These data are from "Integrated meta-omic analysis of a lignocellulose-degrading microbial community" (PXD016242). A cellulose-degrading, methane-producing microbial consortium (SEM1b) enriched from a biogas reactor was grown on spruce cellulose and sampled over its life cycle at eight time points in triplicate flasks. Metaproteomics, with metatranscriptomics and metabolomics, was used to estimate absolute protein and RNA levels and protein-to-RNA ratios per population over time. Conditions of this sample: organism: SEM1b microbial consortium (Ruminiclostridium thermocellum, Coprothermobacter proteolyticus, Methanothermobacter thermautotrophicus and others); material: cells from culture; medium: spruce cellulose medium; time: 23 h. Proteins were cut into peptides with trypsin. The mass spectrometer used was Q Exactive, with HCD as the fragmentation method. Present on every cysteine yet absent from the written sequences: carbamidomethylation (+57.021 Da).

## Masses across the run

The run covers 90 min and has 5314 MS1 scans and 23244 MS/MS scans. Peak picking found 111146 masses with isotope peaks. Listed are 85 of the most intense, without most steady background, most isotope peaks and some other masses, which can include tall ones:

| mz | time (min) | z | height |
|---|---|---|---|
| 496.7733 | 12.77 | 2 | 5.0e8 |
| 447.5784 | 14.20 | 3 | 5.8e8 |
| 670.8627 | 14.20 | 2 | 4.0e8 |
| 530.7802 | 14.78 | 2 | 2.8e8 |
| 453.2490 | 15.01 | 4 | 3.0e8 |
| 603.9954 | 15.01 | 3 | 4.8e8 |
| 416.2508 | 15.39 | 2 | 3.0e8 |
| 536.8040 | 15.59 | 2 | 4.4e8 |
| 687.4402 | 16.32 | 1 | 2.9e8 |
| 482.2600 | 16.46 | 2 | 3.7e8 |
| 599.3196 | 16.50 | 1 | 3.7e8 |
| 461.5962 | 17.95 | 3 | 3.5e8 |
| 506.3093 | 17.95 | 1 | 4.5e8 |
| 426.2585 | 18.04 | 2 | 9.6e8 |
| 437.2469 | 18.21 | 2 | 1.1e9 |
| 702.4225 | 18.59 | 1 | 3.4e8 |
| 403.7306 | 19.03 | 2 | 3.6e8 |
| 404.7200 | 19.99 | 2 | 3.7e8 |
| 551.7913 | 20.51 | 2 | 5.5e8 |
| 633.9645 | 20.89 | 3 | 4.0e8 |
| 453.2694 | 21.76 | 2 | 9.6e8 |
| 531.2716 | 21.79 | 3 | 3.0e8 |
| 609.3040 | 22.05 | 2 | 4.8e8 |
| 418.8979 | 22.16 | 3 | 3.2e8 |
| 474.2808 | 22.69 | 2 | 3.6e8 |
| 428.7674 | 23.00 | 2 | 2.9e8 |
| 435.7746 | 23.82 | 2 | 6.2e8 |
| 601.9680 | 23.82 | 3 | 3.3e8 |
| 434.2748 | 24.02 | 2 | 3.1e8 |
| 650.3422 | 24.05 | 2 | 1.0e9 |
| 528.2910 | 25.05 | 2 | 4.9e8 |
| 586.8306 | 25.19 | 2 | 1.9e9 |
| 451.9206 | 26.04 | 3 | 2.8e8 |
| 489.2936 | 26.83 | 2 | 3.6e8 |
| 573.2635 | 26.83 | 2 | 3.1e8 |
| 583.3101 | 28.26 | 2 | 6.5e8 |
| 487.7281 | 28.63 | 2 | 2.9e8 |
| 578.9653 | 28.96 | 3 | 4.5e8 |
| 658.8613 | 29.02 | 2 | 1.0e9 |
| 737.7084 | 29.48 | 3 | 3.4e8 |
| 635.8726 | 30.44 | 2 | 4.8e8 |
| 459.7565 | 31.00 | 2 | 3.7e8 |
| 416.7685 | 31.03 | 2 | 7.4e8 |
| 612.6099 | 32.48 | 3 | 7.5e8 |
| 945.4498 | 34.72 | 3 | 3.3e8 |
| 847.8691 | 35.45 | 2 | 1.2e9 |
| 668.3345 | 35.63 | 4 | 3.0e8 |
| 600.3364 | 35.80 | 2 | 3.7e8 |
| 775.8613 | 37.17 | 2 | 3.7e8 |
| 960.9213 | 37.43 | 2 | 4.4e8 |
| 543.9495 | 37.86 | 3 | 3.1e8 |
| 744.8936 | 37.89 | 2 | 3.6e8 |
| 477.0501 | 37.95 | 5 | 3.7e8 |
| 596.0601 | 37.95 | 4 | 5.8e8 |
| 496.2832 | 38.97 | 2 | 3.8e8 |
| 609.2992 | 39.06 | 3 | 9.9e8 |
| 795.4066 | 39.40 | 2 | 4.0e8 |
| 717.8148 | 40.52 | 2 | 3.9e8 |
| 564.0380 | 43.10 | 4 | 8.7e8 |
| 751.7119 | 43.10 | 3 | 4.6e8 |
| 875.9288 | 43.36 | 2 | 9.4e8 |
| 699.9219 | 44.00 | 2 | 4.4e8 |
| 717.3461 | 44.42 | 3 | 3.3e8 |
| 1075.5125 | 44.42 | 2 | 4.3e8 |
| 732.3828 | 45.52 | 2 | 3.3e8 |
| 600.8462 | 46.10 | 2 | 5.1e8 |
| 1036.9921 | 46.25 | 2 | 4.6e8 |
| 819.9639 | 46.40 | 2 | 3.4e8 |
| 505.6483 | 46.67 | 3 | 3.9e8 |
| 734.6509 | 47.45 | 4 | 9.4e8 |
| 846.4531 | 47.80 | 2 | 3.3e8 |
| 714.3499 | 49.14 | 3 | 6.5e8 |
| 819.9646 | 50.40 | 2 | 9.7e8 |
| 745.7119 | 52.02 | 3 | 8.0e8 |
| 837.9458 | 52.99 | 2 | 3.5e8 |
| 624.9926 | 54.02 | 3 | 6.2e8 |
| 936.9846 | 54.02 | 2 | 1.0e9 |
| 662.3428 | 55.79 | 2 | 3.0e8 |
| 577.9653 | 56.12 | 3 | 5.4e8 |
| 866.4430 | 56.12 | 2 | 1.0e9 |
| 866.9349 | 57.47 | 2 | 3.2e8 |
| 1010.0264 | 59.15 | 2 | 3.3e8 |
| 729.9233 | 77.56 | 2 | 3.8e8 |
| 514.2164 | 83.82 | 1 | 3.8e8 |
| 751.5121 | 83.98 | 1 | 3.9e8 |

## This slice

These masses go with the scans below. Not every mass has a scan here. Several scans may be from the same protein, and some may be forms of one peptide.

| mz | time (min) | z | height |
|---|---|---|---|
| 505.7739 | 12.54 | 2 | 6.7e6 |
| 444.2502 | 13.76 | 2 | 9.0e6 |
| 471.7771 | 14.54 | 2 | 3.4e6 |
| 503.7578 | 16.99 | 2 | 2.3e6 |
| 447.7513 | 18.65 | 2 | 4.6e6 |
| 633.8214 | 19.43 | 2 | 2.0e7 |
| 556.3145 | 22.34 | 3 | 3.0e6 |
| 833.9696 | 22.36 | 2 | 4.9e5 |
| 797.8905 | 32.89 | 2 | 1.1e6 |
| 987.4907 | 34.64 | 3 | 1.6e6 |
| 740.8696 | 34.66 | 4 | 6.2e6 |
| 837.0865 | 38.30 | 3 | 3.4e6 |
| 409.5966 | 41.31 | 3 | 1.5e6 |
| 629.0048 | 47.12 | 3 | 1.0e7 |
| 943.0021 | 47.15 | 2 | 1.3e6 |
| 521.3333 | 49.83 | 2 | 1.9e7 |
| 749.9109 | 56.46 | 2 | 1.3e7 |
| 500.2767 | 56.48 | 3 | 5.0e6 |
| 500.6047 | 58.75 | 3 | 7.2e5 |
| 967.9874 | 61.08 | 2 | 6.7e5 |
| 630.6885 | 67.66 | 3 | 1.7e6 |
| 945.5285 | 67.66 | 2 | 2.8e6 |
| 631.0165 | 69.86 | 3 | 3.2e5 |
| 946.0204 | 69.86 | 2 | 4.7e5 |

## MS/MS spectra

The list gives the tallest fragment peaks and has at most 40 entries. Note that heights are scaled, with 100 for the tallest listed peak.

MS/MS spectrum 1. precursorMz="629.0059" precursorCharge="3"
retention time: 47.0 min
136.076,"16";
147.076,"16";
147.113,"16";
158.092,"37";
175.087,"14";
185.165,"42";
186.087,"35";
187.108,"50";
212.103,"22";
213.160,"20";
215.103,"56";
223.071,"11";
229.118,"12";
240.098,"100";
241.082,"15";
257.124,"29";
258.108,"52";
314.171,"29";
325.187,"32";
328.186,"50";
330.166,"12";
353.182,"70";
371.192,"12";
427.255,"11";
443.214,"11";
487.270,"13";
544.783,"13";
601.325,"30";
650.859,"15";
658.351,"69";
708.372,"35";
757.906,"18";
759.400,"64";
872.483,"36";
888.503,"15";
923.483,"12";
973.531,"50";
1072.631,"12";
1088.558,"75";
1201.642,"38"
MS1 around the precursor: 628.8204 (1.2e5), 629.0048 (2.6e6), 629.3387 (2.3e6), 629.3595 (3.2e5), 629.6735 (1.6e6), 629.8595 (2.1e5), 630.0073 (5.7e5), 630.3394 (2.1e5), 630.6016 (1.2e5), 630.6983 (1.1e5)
Candidate sequences:
  EQLVDVLDTLTPREEK (confidence 99%)
Peak annotations: [(240.098, "b2-H2O+"), (1088.558, "y9+"), (353.182, "b3-H2O+"), (658.351, "y5+"), (759.400, "y6+"), (215.103, "internal VD"), (258.108, "b2+"), (328.186, "internal LVD"), (187.108, "internal VD-CO"), (973.531, "y8+"), (185.165, "internal LV-CO"), (1201.642, "y10+"), (872.483, "y7+"), (708.372, "y12++"), (601.325, "y10++"), (314.171, "internal VDV"), (213.160, "internal LV"), (757.906, "y13++"), (147.113, "y1+"), (241.082, "b2-NH3+"), (650.859, "y11++"), (487.270, "y8++"), (544.783, "y9++"), (330.166, "internal LDT"), (371.192, "b3+"), (229.118, "internal LD"), (443.214, "internal DVLD"), (427.255, "internal LVDV")]

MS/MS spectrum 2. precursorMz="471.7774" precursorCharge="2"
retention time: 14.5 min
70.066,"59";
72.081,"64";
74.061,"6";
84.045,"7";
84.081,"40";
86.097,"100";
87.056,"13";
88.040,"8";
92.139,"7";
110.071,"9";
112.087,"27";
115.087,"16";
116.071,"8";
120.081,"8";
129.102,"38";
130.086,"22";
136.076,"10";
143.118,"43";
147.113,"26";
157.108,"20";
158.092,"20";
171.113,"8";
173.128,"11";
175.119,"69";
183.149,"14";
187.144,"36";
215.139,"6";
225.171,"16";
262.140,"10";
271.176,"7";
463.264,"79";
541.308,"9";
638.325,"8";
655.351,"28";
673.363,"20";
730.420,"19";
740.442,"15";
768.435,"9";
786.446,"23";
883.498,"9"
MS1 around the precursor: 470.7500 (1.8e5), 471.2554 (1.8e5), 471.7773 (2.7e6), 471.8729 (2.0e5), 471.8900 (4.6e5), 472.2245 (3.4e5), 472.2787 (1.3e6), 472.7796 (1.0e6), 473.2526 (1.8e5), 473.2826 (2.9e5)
Candidate sequences:
  RLAEANLR (confidence 99%)
Peak annotations: [(86.097, "imm L/I"), (463.264, "p-NH3++"), (175.119, "y1+"), (655.351, "b6+"), (112.087, "imm R-NH3"), (786.446, "y7+"), (158.092, "y1-NH3+"), (157.108, "y1-H2O+"), (673.363, "y6+"), (740.442, "a7+"), (87.056, "imm N"), (541.308, "b5+"), (768.435, "b7+"), (638.325, "b6-NH3+"), (271.176, "y2-NH3+"), (84.045, "imm E-H2O")]

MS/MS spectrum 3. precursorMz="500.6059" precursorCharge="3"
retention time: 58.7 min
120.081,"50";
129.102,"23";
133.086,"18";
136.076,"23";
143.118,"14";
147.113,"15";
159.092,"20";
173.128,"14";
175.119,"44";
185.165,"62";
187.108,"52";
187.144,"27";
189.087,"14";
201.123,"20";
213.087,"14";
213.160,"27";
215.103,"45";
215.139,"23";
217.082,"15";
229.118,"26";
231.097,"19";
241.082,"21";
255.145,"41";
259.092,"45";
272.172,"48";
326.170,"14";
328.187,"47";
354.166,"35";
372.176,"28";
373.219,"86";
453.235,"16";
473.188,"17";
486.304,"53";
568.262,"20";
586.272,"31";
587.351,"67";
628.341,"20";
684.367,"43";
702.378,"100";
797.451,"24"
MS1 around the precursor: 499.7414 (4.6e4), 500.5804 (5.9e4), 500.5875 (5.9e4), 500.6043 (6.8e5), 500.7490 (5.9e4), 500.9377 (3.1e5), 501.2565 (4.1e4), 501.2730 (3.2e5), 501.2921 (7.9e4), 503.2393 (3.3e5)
Candidate sequences:
  EQ[+0.9840]LVDVLDTLTPR (confidence 98%)
Peak annotations: [(702.378, "y6+"), (373.219, "y3+"), (587.351, "y5+"), (185.165, "internal LV-CO"), (486.304, "y4+"), (187.108, "internal VD-CO"), (272.172, "y2+"), (328.187, "internal LVD"), (215.103, "internal VD"), (259.092, "b2+"), (175.119, "y1+"), (684.367, "y6-H2O+"), (255.145, "y2-NH3+"), (354.166, "b3-H2O+"), (586.272, "b5+"), (372.176, "b3+"), (187.144, "internal TL-CO"), (213.160, "internal LV"), (229.118, "internal LD"), (797.451, "y7-H2O+"), (215.139, "internal TL"), (241.082, "b2-H2O+"), (201.123, "internal LD-CO"), (568.262, "b5-H2O+"), (231.097, "a2+"), (453.235, "b4-H2O+"), (217.082, "internal DT"), (189.087, "internal DT-CO")]

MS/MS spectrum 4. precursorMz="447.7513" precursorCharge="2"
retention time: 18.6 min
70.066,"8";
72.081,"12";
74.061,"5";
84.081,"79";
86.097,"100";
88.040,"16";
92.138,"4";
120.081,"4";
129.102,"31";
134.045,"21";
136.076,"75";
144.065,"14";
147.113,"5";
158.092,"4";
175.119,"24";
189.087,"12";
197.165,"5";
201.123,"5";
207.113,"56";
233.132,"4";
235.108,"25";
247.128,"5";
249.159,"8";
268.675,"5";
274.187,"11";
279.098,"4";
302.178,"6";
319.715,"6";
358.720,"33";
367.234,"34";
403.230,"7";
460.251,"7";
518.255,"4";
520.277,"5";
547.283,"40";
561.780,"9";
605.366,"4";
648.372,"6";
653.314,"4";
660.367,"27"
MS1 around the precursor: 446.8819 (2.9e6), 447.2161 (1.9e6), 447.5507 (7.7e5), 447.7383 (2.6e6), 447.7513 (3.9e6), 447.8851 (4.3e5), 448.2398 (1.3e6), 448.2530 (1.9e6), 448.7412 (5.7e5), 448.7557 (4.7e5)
Candidate sequences:
  KLKDYLD (confidence 90%)
Peak annotations: [(86.097, "imm L/I"), (84.081, "imm K-NH3"), (136.076, "imm Y"), (134.045, "y1+"), (88.040, "imm D"), (648.372, "b5+"), (247.128, "y2+"), (520.277, "internal LKDY"), (653.314, "y5+")]

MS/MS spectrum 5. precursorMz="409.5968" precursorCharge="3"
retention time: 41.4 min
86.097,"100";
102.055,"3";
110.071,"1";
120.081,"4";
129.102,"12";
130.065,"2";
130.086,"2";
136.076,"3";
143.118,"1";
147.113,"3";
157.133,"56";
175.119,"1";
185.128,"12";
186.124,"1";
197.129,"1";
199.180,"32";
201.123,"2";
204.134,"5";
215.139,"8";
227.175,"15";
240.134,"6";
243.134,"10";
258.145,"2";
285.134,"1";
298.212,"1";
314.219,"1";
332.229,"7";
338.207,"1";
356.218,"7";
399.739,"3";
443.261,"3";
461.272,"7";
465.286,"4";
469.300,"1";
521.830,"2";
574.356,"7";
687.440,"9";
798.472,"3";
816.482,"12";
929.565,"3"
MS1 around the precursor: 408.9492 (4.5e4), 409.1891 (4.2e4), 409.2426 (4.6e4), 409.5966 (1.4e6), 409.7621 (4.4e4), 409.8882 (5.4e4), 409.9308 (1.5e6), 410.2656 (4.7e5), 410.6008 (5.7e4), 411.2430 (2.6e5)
Candidate sequences:
  AILLELIEKGK (confidence 99%)
Peak annotations: [(86.097, "imm L/I"), (157.133, "a2+"), (199.180, "internal IL-CO"), (227.175, "internal IL"), (816.482, "y7+"), (185.128, "b2+"), (129.102, "y1-H2O+"), (243.134, "internal LE"), (687.440, "y6+"), (215.139, "internal LE-CO"), (356.218, "internal LLE"), (332.229, "y3+"), (574.356, "y5+"), (461.272, "y4+"), (240.134, "internal EK-H2O"), (204.134, "y2+"), (465.286, "y8++"), (147.113, "y1+"), (929.565, "y8+"), (798.472, "y7-H2O+"), (102.055, "imm E"), (443.261, "y4-H2O+"), (399.739, "y7-H2O++"), (130.086, "y1-NH3+"), (521.830, "y9++"), (258.145, "internal EK"), (314.219, "y3-H2O+"), (469.300, "internal ILLE"), (298.212, "b3+"), (338.207, "internal LLE-H2O"), (186.124, "y2-H2O+")]

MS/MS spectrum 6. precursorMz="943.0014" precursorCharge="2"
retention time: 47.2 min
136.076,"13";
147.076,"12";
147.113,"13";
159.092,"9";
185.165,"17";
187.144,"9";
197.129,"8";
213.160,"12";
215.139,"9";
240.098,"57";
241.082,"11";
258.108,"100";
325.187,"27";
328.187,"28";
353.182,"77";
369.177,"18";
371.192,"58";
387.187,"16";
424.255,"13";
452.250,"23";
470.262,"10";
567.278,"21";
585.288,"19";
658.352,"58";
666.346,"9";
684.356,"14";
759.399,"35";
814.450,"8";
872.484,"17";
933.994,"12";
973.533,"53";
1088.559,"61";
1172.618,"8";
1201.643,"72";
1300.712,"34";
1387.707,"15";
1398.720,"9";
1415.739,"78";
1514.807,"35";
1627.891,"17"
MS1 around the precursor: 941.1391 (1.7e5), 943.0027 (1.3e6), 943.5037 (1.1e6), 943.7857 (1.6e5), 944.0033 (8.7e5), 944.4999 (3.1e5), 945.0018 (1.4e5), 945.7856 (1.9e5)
The same neutral mass as scan 1, at another charge and at about the same time. The peaks in common include scan 1's b3+, y1+, y5+, y6+, y7+, y8+, y9+ and y10+.
Candidate sequences:
  EQLVDVLDTLTPREEK (confidence 99%)
Peak annotations: [(258.108, "b2+"), (1415.739, "y12+"), (353.182, "b3-H2O+"), (1201.643, "y10+"), (1088.559, "y9+"), (658.352, "y5+"), (371.192, "b3+"), (240.098, "b2-H2O+"), (973.533, "y8+"), (759.399, "y6+"), (1514.807, "y13+"), (1300.712, "y11+"), (328.187, "internal LVD"), (452.250, "b4-H2O+"), (567.278, "b5-H2O+"), (585.288, "b5+"), (872.484, "y7+"), (1627.891, "y14+"), (185.165, "internal LV-CO"), (387.187, "y3-H2O+"), (684.356, "b6+"), (147.113, "y1+"), (213.160, "internal LV"), (933.994, "p-H2O++"), (241.082, "b2-NH3+"), (470.262, "b4+"), (666.346, "b6-H2O+"), (215.139, "internal TL"), (1398.720, "y12-NH3+"), (187.144, "internal TL-CO"), (197.129, "internal TL-H2O"), (814.450, "y14++")]

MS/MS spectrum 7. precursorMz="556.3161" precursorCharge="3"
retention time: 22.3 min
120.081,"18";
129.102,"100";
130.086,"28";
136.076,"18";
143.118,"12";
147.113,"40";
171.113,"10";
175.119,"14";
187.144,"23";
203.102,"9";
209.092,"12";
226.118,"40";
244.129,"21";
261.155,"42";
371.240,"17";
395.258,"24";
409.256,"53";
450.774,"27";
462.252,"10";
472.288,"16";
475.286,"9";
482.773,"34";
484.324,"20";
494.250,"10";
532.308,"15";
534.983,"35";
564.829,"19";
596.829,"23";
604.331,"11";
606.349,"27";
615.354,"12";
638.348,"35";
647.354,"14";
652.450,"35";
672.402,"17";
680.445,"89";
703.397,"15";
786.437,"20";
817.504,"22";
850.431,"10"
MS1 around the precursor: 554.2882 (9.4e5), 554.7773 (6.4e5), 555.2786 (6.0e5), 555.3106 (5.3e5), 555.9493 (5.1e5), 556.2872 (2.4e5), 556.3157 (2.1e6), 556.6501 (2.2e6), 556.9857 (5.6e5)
Candidate sequences:
  TIRIPVHM[+15.9949]VETINK (confidence 99%)
Peak annotations: [(129.102, "y1-H2O+"), (680.445, "b6+"), (409.256, "b7++"), (261.155, "y2+"), (147.113, "y1+"), (652.450, "a6+"), (638.348, "b11-H2O++"), (534.983, "p-CH4SO+++"), (482.773, "b8++"), (130.086, "y1-NH3+"), (596.829, "b10++"), (187.144, "a2+"), (817.504, "b7+"), (244.129, "y2-NH3+"), (786.437, "y7-CH4SO+"), (484.324, "b4+"), (371.240, "b3+"), (703.397, "y6+"), (532.308, "b9++"), (647.354, "b11++"), (604.331, "y5+"), (494.250, "y8++"), (462.252, "y8-CH4SO++"), (850.431, "y7+"), (475.286, "y4+")]

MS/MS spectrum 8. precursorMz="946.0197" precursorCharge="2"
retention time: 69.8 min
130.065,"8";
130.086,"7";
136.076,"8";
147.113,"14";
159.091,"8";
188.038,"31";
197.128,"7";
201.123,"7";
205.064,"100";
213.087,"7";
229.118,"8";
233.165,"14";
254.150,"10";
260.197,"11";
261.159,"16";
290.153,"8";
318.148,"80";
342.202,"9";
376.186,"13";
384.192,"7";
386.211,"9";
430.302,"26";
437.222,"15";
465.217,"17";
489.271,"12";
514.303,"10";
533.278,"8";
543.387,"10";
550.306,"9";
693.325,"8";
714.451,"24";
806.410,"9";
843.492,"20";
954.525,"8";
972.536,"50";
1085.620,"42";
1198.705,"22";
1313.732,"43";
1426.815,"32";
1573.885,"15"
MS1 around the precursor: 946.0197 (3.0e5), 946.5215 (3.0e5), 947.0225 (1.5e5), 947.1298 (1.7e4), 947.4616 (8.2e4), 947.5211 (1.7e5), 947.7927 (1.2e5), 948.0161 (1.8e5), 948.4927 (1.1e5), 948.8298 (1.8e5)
Candidate sequences:
  GM[+15.9949]LFLDLIQ[+0.9840]EGNLGLIK (confidence 99%)
Peak annotations: [(205.064, "b2+"), (318.148, "b3+"), (972.536, "y9+"), (1313.732, "y12+"), (1085.620, "y10+"), (1426.815, "y13+"), (430.302, "y4+"), (714.451, "y7+"), (1198.705, "y11+"), (843.492, "y8+"), (465.217, "b4+"), (261.159, "internal LF"), (1573.885, "y14+"), (437.222, "a4+"), (233.165, "internal LF-CO"), (147.113, "y1+"), (376.186, "internal FLD"), (489.271, "internal LFLD"), (260.197, "y2+"), (514.303, "b5-CH4SO+"), (543.387, "y5+"), (254.150, "b3-CH4SO+"), (342.202, "internal LDL"), (806.410, "b7+"), (229.118, "internal LD"), (954.525, "y9-H2O+"), (693.325, "b6+"), (290.153, "a3+"), (201.123, "internal LD-CO"), (130.086, "y1-NH3+")]

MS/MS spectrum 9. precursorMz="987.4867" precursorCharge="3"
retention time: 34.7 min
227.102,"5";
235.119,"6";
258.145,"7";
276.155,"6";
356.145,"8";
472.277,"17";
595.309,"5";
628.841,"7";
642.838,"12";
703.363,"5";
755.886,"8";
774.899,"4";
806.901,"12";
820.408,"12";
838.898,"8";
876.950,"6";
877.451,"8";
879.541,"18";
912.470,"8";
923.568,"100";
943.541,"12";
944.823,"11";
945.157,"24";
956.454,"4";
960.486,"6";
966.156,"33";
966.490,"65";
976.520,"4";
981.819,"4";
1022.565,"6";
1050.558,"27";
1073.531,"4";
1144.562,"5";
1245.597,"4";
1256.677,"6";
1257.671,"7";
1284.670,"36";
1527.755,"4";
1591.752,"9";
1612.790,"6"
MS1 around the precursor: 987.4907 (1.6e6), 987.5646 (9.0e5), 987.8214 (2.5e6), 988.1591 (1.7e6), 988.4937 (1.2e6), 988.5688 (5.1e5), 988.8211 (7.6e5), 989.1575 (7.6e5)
Candidate sequences:
  [-17.0265]-QLLQELGREPHPEEIAKEM[+15.9949]NM[+15.9949]PVEK (confidence 90%)
Peak annotations: [(966.490, "p-CH4SO+++ M+1"), (1284.670, "b11+"), (966.156, "p-CH4SO+++"), (1050.558, "b9+"), (472.277, "y4+"), (820.408, "b14++"), (642.838, "b11++"), (806.901, "y14-CH4SO++"), (877.451, "b15++ M+1"), (356.145, "internal PEE"), (838.898, "y14++"), (912.470, "b16++"), (755.886, "b13++"), (258.145, "y2-H2O+"), (1257.671, "a11+ M+1"), (876.950, "b15++"), (276.155, "y2+"), (1256.677, "a11+"), (1022.565, "a9+"), (1612.790, "y14-CH4SO+"), (1144.562, "y10-CH4SO+"), (595.309, "b5+"), (981.819, "p-NH3+++"), (976.520, "b17++"), (1073.531, "y9-CH4SO+")]

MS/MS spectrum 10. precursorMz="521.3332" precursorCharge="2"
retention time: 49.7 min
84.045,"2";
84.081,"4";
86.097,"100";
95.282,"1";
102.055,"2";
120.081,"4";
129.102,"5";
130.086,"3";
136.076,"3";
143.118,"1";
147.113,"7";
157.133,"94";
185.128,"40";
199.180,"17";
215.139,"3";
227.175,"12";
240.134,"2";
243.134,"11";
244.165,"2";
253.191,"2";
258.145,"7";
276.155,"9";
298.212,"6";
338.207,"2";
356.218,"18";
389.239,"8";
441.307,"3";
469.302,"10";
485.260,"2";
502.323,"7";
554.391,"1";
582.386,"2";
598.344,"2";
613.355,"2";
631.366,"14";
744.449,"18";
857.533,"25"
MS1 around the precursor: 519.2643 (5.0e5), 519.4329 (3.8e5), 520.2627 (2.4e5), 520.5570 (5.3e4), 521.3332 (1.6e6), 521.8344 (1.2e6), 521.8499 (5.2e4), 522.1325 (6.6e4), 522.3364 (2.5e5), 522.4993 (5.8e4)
Relative to scan 5, the neutral mass is about 185.12 Da lighter. Shared peaks include that scan's b2+, b3+ and y1+. Moved by the same mass: scan 5's y4+ to 276.155 (y2+ here), y5+ to 389.239 (y3+ here), y6+ to 502.323 (y4+ here), y7+ to 631.366 (y5+ here), y8+ to 744.449 (y6+ here).
Candidate sequences:
  AILLELIEK (confidence 99%)
Peak annotations: [(86.097, "imm L/I"), (157.133, "a2+"), (185.128, "b2+"), (857.533, "y7+"), (744.449, "y6+"), (356.218, "internal LLE"), (199.180, "internal IL-CO"), (631.366, "y5+"), (227.175, "internal IL"), (243.134, "internal LE"), (469.302, "internal ILLE"), (276.155, "y2+"), (389.239, "y3+"), (147.113, "y1+"), (502.323, "y4+"), (258.145, "y2-H2O+"), (298.212, "b3+"), (129.102, "y1-H2O+"), (84.081, "imm K-NH3"), (130.086, "y1-NH3+"), (215.139, "internal LE-CO"), (613.355, "y5-H2O+"), (485.260, "internal ELIE"), (102.055, "imm E"), (84.045, "imm E-H2O"), (338.207, "internal LLE-H2O")]

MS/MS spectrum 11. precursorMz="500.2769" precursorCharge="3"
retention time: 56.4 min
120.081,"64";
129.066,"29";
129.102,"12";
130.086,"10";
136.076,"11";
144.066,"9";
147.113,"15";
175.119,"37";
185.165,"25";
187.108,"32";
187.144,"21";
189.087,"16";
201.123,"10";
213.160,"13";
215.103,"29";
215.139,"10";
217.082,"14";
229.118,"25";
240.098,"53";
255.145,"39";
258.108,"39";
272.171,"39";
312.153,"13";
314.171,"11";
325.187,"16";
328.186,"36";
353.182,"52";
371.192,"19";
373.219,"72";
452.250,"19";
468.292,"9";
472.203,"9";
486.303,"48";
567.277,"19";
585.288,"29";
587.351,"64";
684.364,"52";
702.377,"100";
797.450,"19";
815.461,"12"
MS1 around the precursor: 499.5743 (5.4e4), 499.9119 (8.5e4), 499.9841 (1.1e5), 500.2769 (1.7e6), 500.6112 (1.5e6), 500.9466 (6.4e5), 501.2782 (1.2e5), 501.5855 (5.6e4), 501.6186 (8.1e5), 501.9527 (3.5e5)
Compared with scan 3, this peptide measures about 0.99 Da lighter. The peaks in common include scan 3's y1+, y2+, y3+, y4+, y5+ and y6+. Shifted by that mass: that scan's b2+ to 258.108, b3+ to 371.192, b5+ to 585.288.
Candidate sequences:
  EQLVDVLDTLTPR (confidence 99%)
Peak annotations: [(702.377, "y6+"), (373.219, "y3+"), (587.351, "y5+"), (240.098, "b2-H2O+"), (353.182, "b3-H2O+"), (486.303, "y4+"), (272.171, "y2+"), (255.145, "y2-NH3+"), (258.108, "b2+"), (175.119, "y1+"), (328.186, "internal LVD"), (187.108, "internal VD-CO"), (215.103, "internal VD"), (585.288, "b5+"), (185.165, "internal LV-CO"), (229.118, "internal LD"), (187.144, "internal TL-CO"), (371.192, "b3+"), (452.250, "b4-H2O+"), (567.277, "b5-H2O+"), (189.087, "internal DT-CO"), (217.082, "internal DT"), (213.160, "internal LV"), (815.461, "y7+"), (314.171, "internal VDV"), (215.139, "internal TL"), (201.123, "internal LD-CO"), (468.292, "y4-H2O+")]

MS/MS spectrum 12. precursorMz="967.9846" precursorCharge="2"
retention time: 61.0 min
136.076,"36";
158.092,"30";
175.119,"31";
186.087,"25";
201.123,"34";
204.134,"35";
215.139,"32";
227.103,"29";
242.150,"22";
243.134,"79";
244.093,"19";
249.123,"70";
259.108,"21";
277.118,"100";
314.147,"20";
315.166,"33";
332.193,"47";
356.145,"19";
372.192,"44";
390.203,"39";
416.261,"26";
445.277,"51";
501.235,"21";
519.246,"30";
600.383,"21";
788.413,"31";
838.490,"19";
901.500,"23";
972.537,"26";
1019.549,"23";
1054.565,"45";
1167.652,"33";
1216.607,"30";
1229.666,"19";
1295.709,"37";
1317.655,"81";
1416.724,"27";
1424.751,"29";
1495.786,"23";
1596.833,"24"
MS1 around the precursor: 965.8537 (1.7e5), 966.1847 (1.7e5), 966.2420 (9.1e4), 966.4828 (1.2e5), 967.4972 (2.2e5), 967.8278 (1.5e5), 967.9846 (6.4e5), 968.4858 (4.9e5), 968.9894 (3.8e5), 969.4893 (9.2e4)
Candidate sequences:
  EFLEVTDEAIDEVIQGK (confidence 99%)
Peak annotations: [(277.118, "b2+"), (1317.655, "y12+"), (243.134, "internal LE"), (249.123, "a2+"), (445.277, "y4+"), (332.193, "y3+"), (372.192, "b3-H2O+"), (390.203, "b3+"), (204.134, "y2+"), (201.123, "internal VT"), (315.166, "y3-NH3+"), (215.139, "internal LE-CO"), (788.413, "y7+"), (519.246, "b4+"), (1216.607, "y11+"), (158.092, "internal QG-CO"), (1416.724, "y13+"), (972.537, "y9+"), (186.087, "internal QG"), (901.500, "y8+"), (242.150, "internal IQ"), (259.108, "b2-H2O+"), (501.235, "b4-H2O+")]

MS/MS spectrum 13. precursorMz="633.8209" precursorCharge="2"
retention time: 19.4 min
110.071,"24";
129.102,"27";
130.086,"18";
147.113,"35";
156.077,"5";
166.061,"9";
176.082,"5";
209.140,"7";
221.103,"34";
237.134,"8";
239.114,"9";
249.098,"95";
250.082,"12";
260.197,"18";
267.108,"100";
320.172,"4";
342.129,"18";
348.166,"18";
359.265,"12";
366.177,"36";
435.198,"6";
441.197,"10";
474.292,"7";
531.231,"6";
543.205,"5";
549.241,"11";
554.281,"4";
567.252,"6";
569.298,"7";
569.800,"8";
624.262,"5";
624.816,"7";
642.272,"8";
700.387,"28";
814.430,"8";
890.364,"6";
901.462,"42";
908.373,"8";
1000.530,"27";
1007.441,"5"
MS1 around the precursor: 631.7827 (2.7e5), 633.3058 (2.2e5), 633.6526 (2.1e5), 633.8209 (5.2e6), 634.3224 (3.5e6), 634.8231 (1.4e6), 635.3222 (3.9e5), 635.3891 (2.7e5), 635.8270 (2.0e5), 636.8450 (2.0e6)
Candidate sequences: unidentified

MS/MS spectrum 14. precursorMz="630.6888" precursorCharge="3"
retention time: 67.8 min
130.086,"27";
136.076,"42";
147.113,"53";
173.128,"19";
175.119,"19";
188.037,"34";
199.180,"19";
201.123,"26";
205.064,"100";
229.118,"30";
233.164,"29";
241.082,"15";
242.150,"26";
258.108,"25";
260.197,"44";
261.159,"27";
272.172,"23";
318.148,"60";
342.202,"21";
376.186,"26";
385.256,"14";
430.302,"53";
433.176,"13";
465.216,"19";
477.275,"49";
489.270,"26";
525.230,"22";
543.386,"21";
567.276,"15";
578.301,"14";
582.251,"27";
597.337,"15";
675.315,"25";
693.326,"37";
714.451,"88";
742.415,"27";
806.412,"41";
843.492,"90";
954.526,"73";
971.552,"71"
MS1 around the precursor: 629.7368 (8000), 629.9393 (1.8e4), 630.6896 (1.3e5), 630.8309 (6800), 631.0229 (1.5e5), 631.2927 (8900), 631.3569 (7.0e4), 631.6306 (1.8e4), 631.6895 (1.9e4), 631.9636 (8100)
Against scan 8, this peptide measures about 0.98 Da lighter. Recurring here: scan 8's b6+, b7+, y1+, y2+, y4+, y5+, y7+ and y8+. Shifted by that mass: scan 8's y9+ to 971.552.
Candidate sequences:
  GM[+15.9949]LFLDLIQEGNLGLIK (confidence 99%)
Peak annotations: [(205.064, "b2+"), (843.492, "y8+"), (714.451, "y7+"), (954.526, "y9-NH3+"), (971.552, "y9+"), (318.148, "b3+"), (147.113, "y1+"), (430.302, "y4+"), (477.275, "y9-H2O++"), (260.197, "y2+"), (806.412, "b7+"), (693.326, "b6+"), (229.118, "internal LD"), (233.164, "internal LF-CO"), (130.086, "y1-NH3+"), (742.415, "b7-CH4SO+"), (261.159, "internal LF"), (242.150, "internal IQ"), (376.186, "internal FLD"), (201.123, "internal LD-CO"), (489.270, "internal LFLD"), (675.315, "b6-H2O+"), (258.108, "internal QE"), (543.386, "y5+"), (342.202, "internal LDL"), (465.216, "b4+"), (578.301, "b5+")]

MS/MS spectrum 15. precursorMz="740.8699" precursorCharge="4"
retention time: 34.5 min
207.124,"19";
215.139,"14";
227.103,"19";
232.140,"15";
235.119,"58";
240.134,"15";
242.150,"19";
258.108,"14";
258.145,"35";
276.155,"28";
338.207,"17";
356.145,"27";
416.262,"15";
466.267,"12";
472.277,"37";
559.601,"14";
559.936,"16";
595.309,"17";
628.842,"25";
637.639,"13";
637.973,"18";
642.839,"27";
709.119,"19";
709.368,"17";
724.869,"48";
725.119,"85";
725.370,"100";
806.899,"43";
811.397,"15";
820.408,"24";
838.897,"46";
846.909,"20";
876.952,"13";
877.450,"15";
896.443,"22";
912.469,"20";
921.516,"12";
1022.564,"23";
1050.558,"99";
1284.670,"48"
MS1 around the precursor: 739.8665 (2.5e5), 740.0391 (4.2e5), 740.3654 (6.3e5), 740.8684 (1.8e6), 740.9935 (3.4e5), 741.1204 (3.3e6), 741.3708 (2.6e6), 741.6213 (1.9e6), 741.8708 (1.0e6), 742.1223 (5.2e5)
Same neutral mass as scan 9, in a different charge state and at about the same time. Recurring here: scan 9's b11+, b11++, b14++, b15++, b16++, y2+, y4+ and y14++.
Candidate sequences:
  [-17.0265]-QLLQELGREPHPEEIAKEM[+15.9949]NM[+15.9949]PVEK (confidence 90%)
Peak annotations: [(725.370, "p-CH4SO++++ M+2"), (1050.558, "b9+"), (725.119, "p-CH4SO++++ M+1"), (235.119, "internal PH"), (724.869, "p-CH4SO++++"), (1284.670, "b11+"), (838.897, "y14++"), (806.899, "y14-CH4SO++"), (472.277, "y4+"), (258.145, "y2-H2O+"), (276.155, "y2+"), (356.145, "internal PEE"), (642.839, "b11++"), (820.408, "b14++"), (1022.564, "a9+"), (912.469, "b16++"), (242.150, "internal LQ"), (207.124, "internal PH-CO"), (227.103, "internal EP"), (637.973, "y16+++ M+1"), (338.207, "b3+"), (595.309, "b5+"), (559.936, "y14+++ M+1"), (877.450, "b15++ M+1"), (811.397, "b14-H2O++"), (258.108, "internal QE"), (559.601, "y14+++"), (637.639, "y16+++"), (876.952, "b15++"), (466.267, "b4+"), (921.516, "b8+")]

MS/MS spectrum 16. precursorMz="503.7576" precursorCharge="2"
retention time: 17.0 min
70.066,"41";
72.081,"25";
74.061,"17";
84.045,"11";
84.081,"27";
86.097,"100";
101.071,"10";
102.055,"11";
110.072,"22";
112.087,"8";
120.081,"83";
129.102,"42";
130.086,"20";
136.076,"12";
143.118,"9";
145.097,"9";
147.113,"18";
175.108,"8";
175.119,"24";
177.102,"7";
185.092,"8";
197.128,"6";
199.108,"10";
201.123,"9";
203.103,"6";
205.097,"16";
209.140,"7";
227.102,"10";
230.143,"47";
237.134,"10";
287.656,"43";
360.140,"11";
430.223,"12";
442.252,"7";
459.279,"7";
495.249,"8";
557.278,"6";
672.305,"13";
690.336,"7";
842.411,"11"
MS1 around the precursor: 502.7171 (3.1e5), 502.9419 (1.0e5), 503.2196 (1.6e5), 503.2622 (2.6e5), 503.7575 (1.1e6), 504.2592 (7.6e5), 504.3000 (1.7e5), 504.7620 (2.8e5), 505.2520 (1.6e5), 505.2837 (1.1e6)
Candidate sequences:
  FGLDDGRAR (confidence 99%)
Peak annotations: [(86.097, "imm L/I"), (120.081, "imm F"), (230.143, "y4++"), (287.656, "y5++"), (175.119, "y1+"), (205.097, "b2+"), (672.305, "y6-NH3+"), (430.223, "y8++"), (842.411, "y8-NH3+"), (112.087, "imm R-NH3"), (495.249, "p-NH3++"), (177.102, "a2+"), (442.252, "y4-NH3+"), (459.279, "y4+"), (557.278, "y5-NH3+")]

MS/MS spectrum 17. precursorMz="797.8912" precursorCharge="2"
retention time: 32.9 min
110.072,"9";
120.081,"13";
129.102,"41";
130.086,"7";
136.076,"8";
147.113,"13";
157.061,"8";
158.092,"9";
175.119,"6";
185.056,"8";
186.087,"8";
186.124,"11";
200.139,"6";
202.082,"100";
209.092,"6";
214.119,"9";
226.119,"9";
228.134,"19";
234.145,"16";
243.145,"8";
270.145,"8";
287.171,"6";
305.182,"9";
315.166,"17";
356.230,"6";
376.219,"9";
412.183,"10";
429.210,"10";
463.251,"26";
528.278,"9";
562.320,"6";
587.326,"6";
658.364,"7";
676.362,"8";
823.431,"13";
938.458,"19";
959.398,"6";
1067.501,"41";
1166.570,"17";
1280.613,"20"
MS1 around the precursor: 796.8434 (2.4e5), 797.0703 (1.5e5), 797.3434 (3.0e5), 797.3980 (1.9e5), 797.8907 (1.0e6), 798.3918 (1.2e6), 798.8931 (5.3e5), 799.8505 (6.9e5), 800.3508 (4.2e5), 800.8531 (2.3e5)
Candidate sequences:
  SNINVEDFNVSAASK (confidence 99%)
Peak annotations: [(202.082, "b2+"), (1067.501, "y10+"), (129.102, "y1-H2O+"), (463.251, "y5+"), (1280.613, "y12+"), (938.458, "y9+"), (228.134, "internal NI"), (315.166, "b3+"), (1166.570, "y11+"), (234.145, "y2+"), (147.113, "y1+"), (823.431, "y8+"), (120.081, "imm F"), (186.124, "internal NV-CO"), (429.210, "b4+"), (412.183, "b4-NH3+"), (305.182, "y3+"), (528.278, "b5+"), (376.219, "y4+"), (214.119, "internal NV"), (676.362, "y7+"), (185.056, "b2-NH3+"), (130.086, "y1-NH3+"), (562.320, "y6+"), (200.139, "internal NI-CO"), (287.171, "a3+")]

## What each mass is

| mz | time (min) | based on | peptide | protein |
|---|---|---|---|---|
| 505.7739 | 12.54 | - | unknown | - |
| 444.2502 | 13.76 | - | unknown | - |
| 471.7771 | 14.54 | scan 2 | RLAEANLR | sigA |
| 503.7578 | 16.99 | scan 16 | FGLDDGRAR | sigA |
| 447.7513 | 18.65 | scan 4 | KLKDYLD | sigA |
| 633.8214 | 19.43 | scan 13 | unknown | - |
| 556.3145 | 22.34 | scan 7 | TIRIPVHM[+15.9949]VETINK | sigA |
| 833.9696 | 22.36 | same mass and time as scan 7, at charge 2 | TIRIPVHM[+15.9949]VETINK | sigA |
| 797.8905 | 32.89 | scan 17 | SNINVEDFNVSAASK | gatA |
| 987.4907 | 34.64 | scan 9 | [-17.0265]-QLLQELGREPHPEEIAKEM[+15.9949]NM[+15.9949]PVEK | sigA |
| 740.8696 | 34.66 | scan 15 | [-17.0265]-QLLQELGREPHPEEIAKEM[+15.9949]NM[+15.9949]PVEK | sigA |
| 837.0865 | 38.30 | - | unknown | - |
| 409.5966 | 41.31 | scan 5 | AILLELIEKGK | sigA |
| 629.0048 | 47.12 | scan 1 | EQLVDVLDTLTPREEK | sigA |
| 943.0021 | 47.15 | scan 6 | EQLVDVLDTLTPREEK | sigA |
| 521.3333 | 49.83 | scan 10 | AILLELIEK | sigA |
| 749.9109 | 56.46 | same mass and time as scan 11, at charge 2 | EQLVDVLDTLTPR | sigA |
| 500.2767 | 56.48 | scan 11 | EQLVDVLDTLTPR | sigA |
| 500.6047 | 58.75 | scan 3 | EQ[+0.9840]LVDVLDTLTPR | sigA |
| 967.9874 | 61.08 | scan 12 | EFLEVTDEAIDEVIQGK | gatA |
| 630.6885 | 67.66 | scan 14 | GM[+15.9949]LFLDLIQEGNLGLIK | sigA |
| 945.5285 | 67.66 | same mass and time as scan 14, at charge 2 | GM[+15.9949]LFLDLIQEGNLGLIK | sigA |
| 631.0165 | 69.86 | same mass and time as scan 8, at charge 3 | GM[+15.9949]LFLDLIQ[+0.9840]EGNLGLIK | sigA |
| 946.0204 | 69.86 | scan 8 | GM[+15.9949]LFLDLIQ[+0.9840]EGNLGLIK | sigA |

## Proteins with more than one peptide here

- Scans 1, 2, 3, 4, 5, 6, 7, 8, 9, 10, 11, 14, 15 and 16: 10 peptides of RNA polymerase sigma factor SigA (sigA, A3DDV0, Acetivibrio thermocellus). These scans cover residues 9-19, 124-131, 144-160, 195-208, 215-239, 288-303, 309-317 and 352-358 of its 358 residues.
- Scans 12 and 17: 2 peptides of Glutamyl-tRNA(Gln) amidotransferase subunit A (gatA, O27540, Methanothermobacter thermautotrophicus). These scans cover residues 78-92 and 261-277 of its 454 residues.